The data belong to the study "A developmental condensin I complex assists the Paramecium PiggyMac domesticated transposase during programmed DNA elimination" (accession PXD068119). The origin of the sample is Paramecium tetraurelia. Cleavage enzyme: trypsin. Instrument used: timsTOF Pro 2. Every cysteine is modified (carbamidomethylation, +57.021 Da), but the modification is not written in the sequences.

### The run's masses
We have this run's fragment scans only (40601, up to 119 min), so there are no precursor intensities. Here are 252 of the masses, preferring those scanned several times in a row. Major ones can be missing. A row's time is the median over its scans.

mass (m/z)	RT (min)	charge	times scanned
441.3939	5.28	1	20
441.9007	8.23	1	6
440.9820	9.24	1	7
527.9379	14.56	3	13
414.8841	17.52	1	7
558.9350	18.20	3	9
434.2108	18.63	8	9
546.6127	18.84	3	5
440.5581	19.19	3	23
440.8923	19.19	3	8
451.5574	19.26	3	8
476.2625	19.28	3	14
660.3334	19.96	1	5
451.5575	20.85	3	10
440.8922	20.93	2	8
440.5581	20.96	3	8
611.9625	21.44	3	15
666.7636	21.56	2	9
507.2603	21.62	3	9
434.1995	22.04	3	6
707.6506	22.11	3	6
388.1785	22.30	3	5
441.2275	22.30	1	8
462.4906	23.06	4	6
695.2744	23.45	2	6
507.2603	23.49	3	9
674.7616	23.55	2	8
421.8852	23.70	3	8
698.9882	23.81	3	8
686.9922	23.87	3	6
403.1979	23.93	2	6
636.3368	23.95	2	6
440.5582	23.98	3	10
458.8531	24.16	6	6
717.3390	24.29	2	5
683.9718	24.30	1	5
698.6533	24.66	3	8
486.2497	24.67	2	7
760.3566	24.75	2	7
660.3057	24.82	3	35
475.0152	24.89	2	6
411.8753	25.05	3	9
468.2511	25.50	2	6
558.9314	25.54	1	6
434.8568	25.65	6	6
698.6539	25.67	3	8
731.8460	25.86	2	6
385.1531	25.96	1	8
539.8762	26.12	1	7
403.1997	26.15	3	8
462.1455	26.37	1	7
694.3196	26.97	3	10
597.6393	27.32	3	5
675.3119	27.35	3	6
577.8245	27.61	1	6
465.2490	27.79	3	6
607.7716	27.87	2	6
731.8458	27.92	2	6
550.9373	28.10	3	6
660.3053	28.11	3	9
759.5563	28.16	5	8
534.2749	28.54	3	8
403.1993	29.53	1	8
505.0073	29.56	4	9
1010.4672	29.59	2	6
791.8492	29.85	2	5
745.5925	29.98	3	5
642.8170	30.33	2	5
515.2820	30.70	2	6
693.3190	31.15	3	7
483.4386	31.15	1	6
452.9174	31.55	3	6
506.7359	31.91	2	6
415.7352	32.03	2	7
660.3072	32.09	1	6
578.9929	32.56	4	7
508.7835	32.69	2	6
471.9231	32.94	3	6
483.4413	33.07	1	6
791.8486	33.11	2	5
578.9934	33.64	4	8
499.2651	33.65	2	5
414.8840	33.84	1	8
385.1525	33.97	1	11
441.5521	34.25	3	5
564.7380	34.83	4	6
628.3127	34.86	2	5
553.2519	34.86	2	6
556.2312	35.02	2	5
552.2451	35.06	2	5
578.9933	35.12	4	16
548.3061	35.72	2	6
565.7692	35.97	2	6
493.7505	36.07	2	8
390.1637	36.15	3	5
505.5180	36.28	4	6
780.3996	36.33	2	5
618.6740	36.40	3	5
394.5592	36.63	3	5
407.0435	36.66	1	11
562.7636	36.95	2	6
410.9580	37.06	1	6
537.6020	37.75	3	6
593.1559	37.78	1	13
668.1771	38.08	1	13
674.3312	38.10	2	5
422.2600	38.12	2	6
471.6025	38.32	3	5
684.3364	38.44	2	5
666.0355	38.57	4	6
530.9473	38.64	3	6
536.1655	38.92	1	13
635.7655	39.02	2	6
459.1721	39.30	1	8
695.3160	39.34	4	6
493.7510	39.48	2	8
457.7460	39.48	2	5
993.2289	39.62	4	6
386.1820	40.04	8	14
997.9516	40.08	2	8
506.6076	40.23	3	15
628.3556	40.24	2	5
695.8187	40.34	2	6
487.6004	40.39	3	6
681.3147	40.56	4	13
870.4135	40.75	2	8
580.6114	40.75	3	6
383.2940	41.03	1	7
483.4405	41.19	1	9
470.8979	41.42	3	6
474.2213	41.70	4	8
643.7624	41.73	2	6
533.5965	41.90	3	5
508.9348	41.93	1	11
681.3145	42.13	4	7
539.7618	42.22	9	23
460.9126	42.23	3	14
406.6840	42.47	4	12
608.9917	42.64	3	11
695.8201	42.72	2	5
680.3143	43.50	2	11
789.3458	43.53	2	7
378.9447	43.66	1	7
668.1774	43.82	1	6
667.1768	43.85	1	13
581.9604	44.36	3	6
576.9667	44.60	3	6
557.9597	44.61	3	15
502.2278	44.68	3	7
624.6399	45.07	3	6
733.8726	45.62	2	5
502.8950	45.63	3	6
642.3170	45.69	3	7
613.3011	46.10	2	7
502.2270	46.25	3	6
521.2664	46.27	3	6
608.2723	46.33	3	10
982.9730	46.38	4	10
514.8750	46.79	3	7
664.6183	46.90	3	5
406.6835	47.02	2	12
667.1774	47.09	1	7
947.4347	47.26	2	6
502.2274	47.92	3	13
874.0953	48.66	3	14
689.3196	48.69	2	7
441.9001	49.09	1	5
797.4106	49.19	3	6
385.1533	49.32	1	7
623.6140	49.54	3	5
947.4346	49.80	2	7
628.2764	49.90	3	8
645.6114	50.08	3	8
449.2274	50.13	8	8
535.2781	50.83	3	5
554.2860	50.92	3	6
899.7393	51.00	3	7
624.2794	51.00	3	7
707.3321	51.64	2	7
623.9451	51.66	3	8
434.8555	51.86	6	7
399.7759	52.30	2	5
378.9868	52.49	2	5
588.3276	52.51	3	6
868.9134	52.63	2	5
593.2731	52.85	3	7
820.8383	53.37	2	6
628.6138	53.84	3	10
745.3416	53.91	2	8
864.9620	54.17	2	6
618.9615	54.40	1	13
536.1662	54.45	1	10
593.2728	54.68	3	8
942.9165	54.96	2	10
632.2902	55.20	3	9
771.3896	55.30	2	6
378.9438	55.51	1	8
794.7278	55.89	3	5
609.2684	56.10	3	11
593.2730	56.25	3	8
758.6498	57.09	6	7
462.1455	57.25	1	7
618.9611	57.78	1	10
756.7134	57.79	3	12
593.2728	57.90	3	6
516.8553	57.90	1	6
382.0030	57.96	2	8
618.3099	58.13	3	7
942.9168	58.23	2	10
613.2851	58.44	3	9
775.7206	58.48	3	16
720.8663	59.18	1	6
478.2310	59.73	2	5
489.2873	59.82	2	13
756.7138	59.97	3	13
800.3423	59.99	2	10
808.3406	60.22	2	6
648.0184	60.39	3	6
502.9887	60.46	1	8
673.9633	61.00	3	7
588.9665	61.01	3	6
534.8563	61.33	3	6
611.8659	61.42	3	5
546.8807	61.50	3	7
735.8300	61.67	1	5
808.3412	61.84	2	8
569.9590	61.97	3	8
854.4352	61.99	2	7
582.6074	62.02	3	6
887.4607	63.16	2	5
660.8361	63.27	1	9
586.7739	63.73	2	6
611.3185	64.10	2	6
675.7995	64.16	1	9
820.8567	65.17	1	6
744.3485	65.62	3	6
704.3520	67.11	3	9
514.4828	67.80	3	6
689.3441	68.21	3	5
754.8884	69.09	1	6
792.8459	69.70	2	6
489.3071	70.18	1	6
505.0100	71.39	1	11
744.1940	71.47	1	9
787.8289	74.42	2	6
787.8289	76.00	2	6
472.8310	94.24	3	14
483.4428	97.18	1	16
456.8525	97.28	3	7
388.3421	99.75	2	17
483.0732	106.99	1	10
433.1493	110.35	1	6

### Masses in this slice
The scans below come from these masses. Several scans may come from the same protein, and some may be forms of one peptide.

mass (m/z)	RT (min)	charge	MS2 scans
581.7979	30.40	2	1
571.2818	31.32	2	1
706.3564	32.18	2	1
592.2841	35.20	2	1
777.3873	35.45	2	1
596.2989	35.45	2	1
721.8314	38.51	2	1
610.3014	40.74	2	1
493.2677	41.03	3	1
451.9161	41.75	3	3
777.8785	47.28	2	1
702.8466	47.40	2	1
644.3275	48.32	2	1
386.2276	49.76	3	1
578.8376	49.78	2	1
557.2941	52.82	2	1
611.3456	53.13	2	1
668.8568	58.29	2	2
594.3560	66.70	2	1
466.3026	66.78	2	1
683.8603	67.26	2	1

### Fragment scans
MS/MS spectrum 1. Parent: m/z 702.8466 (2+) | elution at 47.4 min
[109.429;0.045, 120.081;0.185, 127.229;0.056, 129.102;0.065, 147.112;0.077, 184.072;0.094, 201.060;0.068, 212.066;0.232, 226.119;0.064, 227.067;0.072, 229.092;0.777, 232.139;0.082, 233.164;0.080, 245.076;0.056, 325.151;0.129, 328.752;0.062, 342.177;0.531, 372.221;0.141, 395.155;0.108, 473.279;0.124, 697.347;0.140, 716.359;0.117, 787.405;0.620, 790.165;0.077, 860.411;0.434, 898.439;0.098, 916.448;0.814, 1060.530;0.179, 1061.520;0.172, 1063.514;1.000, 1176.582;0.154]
Fragment annotation: immonium F at 120.081 | b2-NH3 at 212.066 | b2 at 229.092 | y2 at 232.139 | b3-NH3 at 325.151 | b3 at 342.177 | y4 at 473.279 | y6 at 716.359 | y7 at 787.405 | y8-H2O at 898.439 | y8 at 916.448 | y9 at 1063.514 | y10 at 1176.582
Proposed peptide: NNLFEAQDLQGR
Probability correct: 99%

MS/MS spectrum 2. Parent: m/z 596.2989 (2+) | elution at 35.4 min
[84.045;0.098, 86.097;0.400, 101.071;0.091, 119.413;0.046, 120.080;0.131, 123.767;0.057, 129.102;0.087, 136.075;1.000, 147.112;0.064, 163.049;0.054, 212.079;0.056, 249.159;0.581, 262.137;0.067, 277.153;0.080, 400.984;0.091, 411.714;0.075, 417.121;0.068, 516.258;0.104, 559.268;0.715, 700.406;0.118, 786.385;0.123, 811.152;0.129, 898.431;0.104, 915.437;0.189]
Fragment annotation: immonium E-H2O at 84.045 | immonium L/I at 86.097 | y1-H2O at 129.102 | immonium Y at 136.075 | y1 at 147.112 | a2 at 249.159 | y2 at 262.137 | b2 at 277.153 | y5 at 559.268 | y8 at 915.437
Proposed peptide: YLENIPAEDK
Probability correct: 99%

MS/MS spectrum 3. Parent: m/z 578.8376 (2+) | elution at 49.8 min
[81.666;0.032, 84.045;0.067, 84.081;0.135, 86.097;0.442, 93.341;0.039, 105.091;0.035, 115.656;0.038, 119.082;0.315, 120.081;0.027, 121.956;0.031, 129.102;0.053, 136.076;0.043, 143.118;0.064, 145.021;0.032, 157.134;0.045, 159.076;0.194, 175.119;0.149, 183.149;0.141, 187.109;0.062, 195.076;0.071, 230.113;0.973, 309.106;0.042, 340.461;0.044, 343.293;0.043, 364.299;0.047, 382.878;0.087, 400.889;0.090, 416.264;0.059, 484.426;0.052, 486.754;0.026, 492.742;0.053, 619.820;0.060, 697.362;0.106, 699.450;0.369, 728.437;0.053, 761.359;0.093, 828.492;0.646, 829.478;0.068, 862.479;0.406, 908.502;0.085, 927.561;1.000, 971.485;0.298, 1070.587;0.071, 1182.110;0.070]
Fragment annotation: immonium E-H2O at 84.045 | immonium L/I at 86.097 | y1 at 175.119 | b2 at 230.113 | y3 at 416.264 | y6 at 699.450 | y7 at 828.492 | y8 at 927.561
Proposed peptide: TQVEGLLLQR
Probability correct: 99%

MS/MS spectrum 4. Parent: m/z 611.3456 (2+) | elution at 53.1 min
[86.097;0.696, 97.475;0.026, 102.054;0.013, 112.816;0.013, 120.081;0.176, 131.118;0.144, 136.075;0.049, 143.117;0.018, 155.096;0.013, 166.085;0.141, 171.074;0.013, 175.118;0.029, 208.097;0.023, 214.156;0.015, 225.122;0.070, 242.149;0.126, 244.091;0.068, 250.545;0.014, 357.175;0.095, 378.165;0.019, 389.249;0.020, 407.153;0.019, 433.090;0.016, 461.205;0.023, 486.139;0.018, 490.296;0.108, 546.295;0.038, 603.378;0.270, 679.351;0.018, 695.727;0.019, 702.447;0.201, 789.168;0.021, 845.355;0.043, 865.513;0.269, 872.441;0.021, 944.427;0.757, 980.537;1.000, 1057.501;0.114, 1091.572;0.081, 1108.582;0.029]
Fragment annotation: immonium L/I at 86.097 | immonium Y at 136.075 | y1 at 175.118 | a2 at 214.156 | b2-NH3 at 225.122 | b2 at 242.149 | int QD at 244.091 | b3 at 357.175 | int DYV at 378.165 | y3 at 389.249 | int QDY at 407.153 | y4 at 490.296 | y5 at 603.378 | y6 at 702.447 | y7 at 865.513 | y8 at 980.537 | y9-NH3 at 1091.572
Proposed peptide: IQDYVLTTIR
Probability correct: 99%

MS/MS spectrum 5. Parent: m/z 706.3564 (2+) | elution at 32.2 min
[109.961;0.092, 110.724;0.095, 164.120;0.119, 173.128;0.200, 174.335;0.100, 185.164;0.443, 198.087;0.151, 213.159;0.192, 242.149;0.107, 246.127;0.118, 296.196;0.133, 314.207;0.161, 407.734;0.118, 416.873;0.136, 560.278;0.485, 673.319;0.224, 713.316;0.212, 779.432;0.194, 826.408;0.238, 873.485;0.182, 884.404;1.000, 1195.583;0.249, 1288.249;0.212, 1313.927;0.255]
Fragment annotation: a2 at 185.164 | b2 at 213.159 | b3-H2O at 296.196 | b3 at 314.207 | y6 at 673.319 | y8 at 884.404
Proposed peptide: LVTVDPNPDENAK
Probability correct: 90%

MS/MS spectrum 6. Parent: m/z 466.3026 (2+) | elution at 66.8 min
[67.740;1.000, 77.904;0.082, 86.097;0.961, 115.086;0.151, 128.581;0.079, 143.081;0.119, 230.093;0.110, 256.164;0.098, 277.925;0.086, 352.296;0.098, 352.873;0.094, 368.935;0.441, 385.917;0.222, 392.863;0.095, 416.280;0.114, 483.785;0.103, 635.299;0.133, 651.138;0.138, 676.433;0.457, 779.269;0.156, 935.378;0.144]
Fragment annotation: immonium L/I at 86.097 | a2 at 115.086 | b2 at 143.081 | b3 at 256.164 | y4 at 416.280 | y6 at 676.433
Proposed peptide: AAILFGVLK
Probability correct: 90%

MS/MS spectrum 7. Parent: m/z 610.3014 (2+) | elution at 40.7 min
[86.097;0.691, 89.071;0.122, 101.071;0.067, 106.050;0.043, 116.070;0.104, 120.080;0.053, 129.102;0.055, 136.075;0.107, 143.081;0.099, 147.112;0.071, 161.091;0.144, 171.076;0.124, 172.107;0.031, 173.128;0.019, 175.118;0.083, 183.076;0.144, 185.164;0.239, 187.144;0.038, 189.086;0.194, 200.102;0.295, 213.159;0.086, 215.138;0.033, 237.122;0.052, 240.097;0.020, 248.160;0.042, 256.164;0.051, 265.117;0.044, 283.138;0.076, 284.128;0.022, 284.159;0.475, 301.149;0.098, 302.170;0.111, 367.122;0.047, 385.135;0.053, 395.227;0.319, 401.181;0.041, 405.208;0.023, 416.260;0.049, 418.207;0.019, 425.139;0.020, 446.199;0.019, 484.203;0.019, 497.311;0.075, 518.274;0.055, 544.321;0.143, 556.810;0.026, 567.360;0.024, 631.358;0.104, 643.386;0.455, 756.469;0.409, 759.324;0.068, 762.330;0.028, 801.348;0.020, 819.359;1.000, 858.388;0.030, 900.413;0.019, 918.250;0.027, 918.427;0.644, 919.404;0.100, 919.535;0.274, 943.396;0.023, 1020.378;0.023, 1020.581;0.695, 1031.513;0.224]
Fragment annotation: immonium L/I at 86.097 | a2 at 161.091 | b2-H2O at 171.076 | y1 at 175.118 | int LV-CO at 185.164 | int TL-CO at 187.144 | b2 at 189.086 | int LV at 213.159 | int TL at 215.138 | b3-H2O at 284.159 | b3 at 302.170 | y6 at 819.359 | y7 at 918.427 | y8 at 1031.513
Proposed peptide: STLVCPLCNR
Probability correct: 55%
Not ruled out: something else - 45%
Likely co-fragmented peptide: AQTYIVQQLR/2 at m/z 610.34, with b2 at 200.102 | b3 at 301.149 | y3 at 416.260 | y4 at 544.321 | y5 at 643.386 | y6 at 756.469 | y7 at 919.535 | y8 at 1020.581

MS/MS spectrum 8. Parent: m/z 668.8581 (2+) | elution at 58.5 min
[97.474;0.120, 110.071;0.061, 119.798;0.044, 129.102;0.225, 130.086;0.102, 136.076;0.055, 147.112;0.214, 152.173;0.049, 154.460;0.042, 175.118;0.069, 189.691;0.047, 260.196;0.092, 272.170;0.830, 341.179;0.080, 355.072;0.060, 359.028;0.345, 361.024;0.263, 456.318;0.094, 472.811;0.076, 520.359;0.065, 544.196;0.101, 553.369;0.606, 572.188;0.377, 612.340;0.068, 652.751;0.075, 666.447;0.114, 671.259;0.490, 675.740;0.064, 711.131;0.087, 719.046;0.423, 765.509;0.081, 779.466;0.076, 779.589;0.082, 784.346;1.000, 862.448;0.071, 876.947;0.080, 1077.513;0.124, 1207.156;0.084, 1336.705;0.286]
Fragment annotation: immonium H at 110.071 | y1-H2O at 129.102 | y1-NH3 at 130.086 | immonium Y at 136.076 | y1 at 147.112 | y2 at 260.196 | y4 at 456.318 | a4 at 544.196 | y5 at 553.369 | b4 at 572.188 | y6 at 666.447 | b5 at 671.259 | y7 at 765.509 | b6 at 784.346 | b9 at 1077.513 | precursor at 1336.705
Proposed peptide: (pyro)-QCYHVIPPVLK
Probability correct: 99%

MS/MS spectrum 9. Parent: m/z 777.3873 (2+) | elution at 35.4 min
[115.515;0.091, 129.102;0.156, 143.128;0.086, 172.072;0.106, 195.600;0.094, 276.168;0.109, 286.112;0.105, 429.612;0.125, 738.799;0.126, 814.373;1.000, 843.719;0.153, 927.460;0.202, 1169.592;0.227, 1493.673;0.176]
Fragment annotation: b2 at 172.072 | b3 at 286.112 | y7 at 814.373 | y8 at 927.460 | y10 at 1169.592
Proposed peptide: NGNVEIIPNEQGNR
Probability correct: 90%

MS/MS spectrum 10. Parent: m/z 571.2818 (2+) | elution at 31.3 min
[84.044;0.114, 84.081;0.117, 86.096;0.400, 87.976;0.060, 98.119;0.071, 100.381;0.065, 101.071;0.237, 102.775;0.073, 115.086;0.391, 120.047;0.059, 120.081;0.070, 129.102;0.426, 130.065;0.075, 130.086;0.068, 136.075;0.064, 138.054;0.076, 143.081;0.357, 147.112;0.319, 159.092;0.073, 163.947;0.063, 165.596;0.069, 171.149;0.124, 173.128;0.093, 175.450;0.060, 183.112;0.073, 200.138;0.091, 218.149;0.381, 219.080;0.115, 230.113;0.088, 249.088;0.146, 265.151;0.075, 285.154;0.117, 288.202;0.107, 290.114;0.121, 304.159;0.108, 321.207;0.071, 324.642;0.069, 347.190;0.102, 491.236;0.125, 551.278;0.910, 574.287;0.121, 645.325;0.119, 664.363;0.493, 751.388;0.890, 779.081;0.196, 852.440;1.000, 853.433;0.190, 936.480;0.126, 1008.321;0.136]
Fragment annotation: immonium E-H2O at 84.044 | immonium K-NH3 at 84.081 | immonium L/I at 86.096 | a2 at 115.086 | immonium F at 120.081 | y1-H2O at 129.102 | y1-NH3 at 130.086 | b2 at 143.081 | y1 at 147.112 | y2-H2O at 200.138 | y2 at 218.149 | int AM(ox) at 219.080 | int M(ox)T at 249.088 | b3 at 290.114 | y3 at 347.190 | y9-H2O++ at 491.236 | y5 at 551.278 | y6 at 664.363 | y7 at 751.388 | y8 at 852.440
Proposed peptide: AAM(ox)TSLGFEAK
Probability correct: 99%

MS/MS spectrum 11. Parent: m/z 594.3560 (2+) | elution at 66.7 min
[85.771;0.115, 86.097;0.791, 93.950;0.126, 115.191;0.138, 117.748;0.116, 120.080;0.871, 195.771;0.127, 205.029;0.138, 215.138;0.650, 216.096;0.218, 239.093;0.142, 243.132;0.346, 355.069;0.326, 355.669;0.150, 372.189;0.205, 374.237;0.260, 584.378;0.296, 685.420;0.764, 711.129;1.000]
Fragment annotation: immonium L/I at 86.097 | immonium F at 120.080 | a2 at 215.138 | b2 at 243.132 | b3-H2O at 372.189 | y3 at 374.237 | y5 at 584.378 | y6 at 685.420
Proposed peptide: ELFITPLVQK
Probability correct: 75%
Not ruled out: something else - 25%

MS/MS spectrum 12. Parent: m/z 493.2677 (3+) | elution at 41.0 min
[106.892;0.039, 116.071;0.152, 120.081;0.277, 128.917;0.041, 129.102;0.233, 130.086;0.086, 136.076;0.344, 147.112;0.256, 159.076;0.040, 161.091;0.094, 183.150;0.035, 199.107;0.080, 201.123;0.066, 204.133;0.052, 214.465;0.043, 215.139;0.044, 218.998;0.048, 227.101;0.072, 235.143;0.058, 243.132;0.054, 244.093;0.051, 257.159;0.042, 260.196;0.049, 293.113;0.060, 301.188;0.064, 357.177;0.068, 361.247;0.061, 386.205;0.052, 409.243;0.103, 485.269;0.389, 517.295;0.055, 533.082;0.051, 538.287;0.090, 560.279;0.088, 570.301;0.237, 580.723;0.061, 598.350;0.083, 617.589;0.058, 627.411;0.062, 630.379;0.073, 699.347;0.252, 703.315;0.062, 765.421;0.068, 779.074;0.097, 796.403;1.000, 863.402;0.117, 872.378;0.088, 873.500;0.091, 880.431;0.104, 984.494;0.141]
Fragment annotation: b2-H2O++ at 120.081 | y1-H2O at 129.102 | y1-NH3 at 130.086 | immonium Y at 136.076 | y1 at 147.112 | b2 at 257.159 | int QEV at 357.177 | b3 at 386.205 | y3 at 409.243 | b4 at 485.269 | y4 at 538.287 | b5 at 598.350 | y6 at 765.421 | y7-NH3 at 863.402 | y7 at 880.431
Proposed peptide: KQEVLDNLEYVK
Probability correct: 99%

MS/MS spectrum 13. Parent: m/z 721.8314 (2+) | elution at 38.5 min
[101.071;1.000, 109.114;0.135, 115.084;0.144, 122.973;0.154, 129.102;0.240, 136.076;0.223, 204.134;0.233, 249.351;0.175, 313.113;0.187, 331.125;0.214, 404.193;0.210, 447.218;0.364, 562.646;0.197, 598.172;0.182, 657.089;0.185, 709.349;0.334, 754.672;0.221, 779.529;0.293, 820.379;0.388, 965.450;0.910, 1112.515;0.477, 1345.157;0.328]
Fragment annotation: immonium Q at 101.071 | y1-H2O at 129.102 | immonium Y at 136.076 | y2 at 204.134 | b3-H2O at 313.113 | b3 at 331.125 | int QFQ at 404.193 | y4 at 447.218 | y6 at 709.349 | y7-NH3 at 820.379 | y8 at 965.450 | y9 at 1112.515
Proposed peptide: DSQFQQVYDQGK
Probability correct: 90%

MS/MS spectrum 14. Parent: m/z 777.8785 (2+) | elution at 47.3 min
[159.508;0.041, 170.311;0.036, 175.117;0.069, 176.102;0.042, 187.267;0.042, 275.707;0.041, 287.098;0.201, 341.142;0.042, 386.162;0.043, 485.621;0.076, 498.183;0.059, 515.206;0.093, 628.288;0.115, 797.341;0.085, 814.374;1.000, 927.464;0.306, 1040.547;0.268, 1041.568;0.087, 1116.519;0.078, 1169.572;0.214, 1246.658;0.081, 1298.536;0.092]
Compared with scan 9, the neutral mass is about 0.98 Da heavier. The peaks in common include that scan's y7, y8 and y10. Moved by the same mass: that scan's b3 to 287.098.
Fragment annotation: y1 at 175.117 | b3 at 287.098 | int PNE at 341.142 | b4 at 386.162 | b5-NH3 at 498.183 | b5 at 515.206 | b6 at 628.288 | y7-NH3 at 797.341 | y7 at 814.374 | y8 at 927.464 | y9 at 1040.547 | y10 at 1169.572
Proposed peptide: N(deam)GNVEIIPNEQGNR
Probability correct: 70%
Not ruled out: NGN(deam)VEIIPNEQGNR - 15%

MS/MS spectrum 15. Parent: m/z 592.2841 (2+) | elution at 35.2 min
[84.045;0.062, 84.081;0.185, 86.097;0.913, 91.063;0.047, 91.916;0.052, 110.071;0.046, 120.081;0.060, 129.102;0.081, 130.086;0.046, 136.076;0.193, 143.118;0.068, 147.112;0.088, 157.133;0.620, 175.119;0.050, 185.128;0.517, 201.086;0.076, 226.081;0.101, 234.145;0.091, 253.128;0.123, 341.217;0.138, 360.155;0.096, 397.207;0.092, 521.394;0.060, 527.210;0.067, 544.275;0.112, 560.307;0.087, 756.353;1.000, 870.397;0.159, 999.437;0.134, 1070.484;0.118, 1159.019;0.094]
Fragment annotation: immonium E-H2O at 84.045 | immonium K-NH3 at 84.081 | immonium L/I at 86.097 | immonium F at 120.081 | y1-H2O at 129.102 | y1-NH3 at 130.086 | immonium Y at 136.076 | y1 at 147.112 | a2 at 157.133 | b2 at 185.128 | int AE at 201.086 | y2 at 234.145 | int PDF at 360.155 | y3 at 397.207 | y4 at 544.275 | y6 at 756.353 | y7 at 870.397 | y8 at 999.437 | y9 at 1070.484
Proposed peptide: LAENPDFYSK
Probability correct: 99%

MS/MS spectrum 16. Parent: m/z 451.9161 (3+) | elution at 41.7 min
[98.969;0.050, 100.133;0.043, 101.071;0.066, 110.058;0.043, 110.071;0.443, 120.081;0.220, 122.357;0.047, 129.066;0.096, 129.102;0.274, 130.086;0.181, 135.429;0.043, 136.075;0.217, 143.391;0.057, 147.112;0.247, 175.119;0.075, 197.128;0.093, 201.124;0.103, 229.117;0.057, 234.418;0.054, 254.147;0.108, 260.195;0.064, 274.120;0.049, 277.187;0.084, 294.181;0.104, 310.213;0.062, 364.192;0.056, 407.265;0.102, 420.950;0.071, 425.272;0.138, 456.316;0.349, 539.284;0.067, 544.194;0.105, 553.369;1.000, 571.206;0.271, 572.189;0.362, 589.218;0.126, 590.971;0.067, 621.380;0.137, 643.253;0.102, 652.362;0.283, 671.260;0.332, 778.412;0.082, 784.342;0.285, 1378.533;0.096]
Relative to scan 8, the neutral mass is about 17.02 Da heavier. Shared peaks include that scan's y1, y2, y4 and y5. Shifted by that mass: scan 8's b4 to 589.218.
Fragment annotation: a1 at 101.071 | immonium H at 110.071 | y1-H2O at 129.102 | y1-NH3 at 130.086 | immonium Y at 136.075 | y1 at 147.112 | int PV at 197.128 | y2 at 260.195 | y5++ at 277.187 | int PPV at 294.181 | int VIP at 310.213 | int VIPP at 407.265 | y4 at 456.316 | y5 at 553.369 | b4-H2O at 571.206 | b4-NH3 at 572.189 | b4 at 589.218 | b5-NH3 at 671.260 | b6-NH3 at 784.342
Proposed peptide: QCYHVIPPVLK
Probability correct: 99%

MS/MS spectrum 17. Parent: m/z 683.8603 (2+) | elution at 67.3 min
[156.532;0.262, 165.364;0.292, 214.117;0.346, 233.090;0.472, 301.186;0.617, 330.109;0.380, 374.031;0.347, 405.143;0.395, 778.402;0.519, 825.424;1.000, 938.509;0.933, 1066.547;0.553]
Fragment annotation: b2 at 214.117 | y6 at 825.424 | y7 at 938.509 | y8 at 1066.547
Proposed peptide: VNSQINFLEFR
Probability correct: 90%

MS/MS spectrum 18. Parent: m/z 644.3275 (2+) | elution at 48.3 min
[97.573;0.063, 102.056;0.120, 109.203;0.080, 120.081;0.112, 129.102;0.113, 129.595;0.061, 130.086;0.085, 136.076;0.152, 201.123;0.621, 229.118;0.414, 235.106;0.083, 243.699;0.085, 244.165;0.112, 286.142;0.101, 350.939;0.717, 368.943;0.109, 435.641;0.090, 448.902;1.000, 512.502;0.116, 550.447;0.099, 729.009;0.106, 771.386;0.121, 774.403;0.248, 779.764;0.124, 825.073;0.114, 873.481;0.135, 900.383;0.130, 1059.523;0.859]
Fragment annotation: immonium E at 102.056 | y1-H2O at 129.102 | y1-NH3 at 130.086 | immonium Y at 136.076 | a2 at 201.123 | b2 at 229.118 | b3 at 286.142 | y6 at 774.403 | y7 at 873.481 | y9 at 1059.523
Proposed peptide: VEGEVYSYLTK
Probability correct: 90%

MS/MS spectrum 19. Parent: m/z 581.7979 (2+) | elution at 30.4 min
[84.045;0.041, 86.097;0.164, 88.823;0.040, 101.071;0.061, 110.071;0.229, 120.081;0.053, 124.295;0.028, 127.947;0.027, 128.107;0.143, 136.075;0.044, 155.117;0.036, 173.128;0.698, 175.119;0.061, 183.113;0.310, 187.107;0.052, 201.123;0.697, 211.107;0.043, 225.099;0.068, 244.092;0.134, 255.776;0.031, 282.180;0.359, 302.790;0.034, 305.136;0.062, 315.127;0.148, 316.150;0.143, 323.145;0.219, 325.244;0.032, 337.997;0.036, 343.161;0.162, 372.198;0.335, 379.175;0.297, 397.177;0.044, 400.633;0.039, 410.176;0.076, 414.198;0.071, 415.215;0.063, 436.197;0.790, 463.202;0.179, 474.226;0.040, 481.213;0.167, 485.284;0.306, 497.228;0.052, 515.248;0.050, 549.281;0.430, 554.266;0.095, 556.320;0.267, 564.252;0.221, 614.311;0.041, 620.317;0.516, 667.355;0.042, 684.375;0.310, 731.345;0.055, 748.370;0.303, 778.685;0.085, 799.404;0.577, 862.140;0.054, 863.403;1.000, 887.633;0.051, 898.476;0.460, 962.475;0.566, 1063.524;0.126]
Fragment annotation: immonium Q-NH3 at 84.045 | immonium L/I at 86.097 | immonium Q at 101.071 | a2 at 173.128 | y1 at 175.119 | b2-H2O at 183.113 | b2 at 201.123 | int DQ at 244.092 | b3-H2O at 282.180 | int DQA at 315.127 | int TVD at 316.150 | int VDQ at 343.161 | y4-CH4SO at 372.198 | y3 at 379.175 | int VDQA at 414.198 | b4 at 415.215 | y4 at 436.197 | y5-CH4SO at 485.284 | y5 at 549.281 | y6-CH4SO at 556.320 | b6 at 614.311 | y6 at 620.317 | y7-CH4SO at 684.375 | y7-NH3 at 731.345 | y7 at 748.370 | y8-CH4SO at 799.404 | y8 at 863.403 | y9-CH4SO at 898.476 | y9 at 962.475 | y10 at 1063.524
Proposed peptide: VTVDQAIGGM(ox)R
Probability correct: 99%

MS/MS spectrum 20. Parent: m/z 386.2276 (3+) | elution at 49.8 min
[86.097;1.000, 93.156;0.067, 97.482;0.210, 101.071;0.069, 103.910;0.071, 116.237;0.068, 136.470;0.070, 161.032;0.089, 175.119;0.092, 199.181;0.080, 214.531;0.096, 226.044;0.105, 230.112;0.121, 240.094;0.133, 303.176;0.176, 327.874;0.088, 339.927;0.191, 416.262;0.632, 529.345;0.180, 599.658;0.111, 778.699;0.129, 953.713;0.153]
The same neutral mass as scan 3, in a different charge state and at about the same time. The peaks in common include scan 3's b2, y1 and y3.
Fragment annotation: immonium L/I at 86.097 | immonium Q at 101.071 | y1 at 175.119 | b2 at 230.112 | y2 at 303.176 | y3 at 416.262 | y4 at 529.345
Proposed peptide: TQVEGLLLQR
Probability correct: 99%

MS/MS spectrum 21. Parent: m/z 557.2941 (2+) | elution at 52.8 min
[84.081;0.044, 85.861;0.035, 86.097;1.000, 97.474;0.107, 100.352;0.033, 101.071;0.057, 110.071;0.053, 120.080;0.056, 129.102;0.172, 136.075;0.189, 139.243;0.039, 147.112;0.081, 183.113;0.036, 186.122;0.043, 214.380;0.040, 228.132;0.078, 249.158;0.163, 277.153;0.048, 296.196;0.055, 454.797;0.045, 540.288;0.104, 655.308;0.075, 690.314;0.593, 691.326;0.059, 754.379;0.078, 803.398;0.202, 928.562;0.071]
Fragment annotation: no assignments
Proposed peptide: none found

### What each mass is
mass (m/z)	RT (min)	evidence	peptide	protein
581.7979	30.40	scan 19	VTVDQAIGGM(ox)R	Citrate synthase (A0DZ50)
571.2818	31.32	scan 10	AAM(ox)TSLGFEAK	Icl1a (or a close relative)
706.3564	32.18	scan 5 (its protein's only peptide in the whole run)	LVTVDPNPDENAK	Uncharacterized protein (A0C3W8) (rests on one peptide)
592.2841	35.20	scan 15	LAENPDFYSK	PiggyBac transposable element-derived protein domain-containing protein (A0D4S9)
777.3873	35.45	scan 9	NGNVEIIPNEQGNR	Hsp70Pt07
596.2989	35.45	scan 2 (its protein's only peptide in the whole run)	YLENIPAEDK	PPIase cyclophilin-type domain-containing protein (A0BH25) (rests on one peptide)
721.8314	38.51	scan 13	DSQFQQVYDQGK	Citrate synthase (A0DZ50)
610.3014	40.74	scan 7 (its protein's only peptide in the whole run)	STLVCPLCNR (uncertain)	ubiquitinyl hydrolase 1 (A0CPH8), if the peptide is right (rests on one peptide)
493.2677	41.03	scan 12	KQEVLDNLEYVK	Uncharacterized protein (A0C3X1)
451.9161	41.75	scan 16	QCYHVIPPVLK	Citrate synthase (A0DZ50)
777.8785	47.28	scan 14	N(deam)GNVEIIPNEQGNR (site uncertain)	Hsp70Pt07
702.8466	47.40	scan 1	NNLFEAQDLQGR	PiggyBac transposable element-derived protein domain-containing protein (A0D4S9)
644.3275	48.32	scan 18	VEGEVYSYLTK	PiggyBac transposable element-derived protein domain-containing protein (A0D4S9)
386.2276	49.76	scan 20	TQVEGLLLQR	Uncharacterized protein (A0C3X1)
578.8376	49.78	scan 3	TQVEGLLLQR	Uncharacterized protein (A0C3X1)
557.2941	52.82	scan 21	unknown	-
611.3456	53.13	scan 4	IQDYVLTTIR	Citrate synthase (A0DZ50)
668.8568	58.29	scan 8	(pyro)-QCYHVIPPVLK	Citrate synthase (A0DZ50)
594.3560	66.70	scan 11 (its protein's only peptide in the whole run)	ELFITPLVQK (uncertain)	FEN1-2 (or a close relative), if the peptide is right (rests on one peptide)
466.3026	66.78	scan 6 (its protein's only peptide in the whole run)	AAILFGVLK	Transmembrane protein (A0C7Y6) (rests on one peptide)
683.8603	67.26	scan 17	VNSQINFLEFR	PiggyBac transposable element-derived protein domain-containing protein (A0D4S9)

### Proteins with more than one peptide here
- Scans 1, 15, 17 and 18: 4 peptides of PiggyBac transposable element-derived protein domain-containing protein (GSPATT00013493001, A0D4S9). These scans cover residues 90-99, 255-265, 286-297 and 480-490 of its 645 residues.
- Scans 3, 12 and 20: 2 peptides of Uncharacterized protein (GSPATT00034967001, A0C3X1). These scans cover residues 44-53 and 56-67 of its 193 residues.
- Scans 4, 8, 13, 16 and 19: 4 peptides of Citrate synthase (GSPATT00003286001, A0DZ50). These scans cover residues 54-64, 169-180, 319-328 and 370-380 of its 459 residues.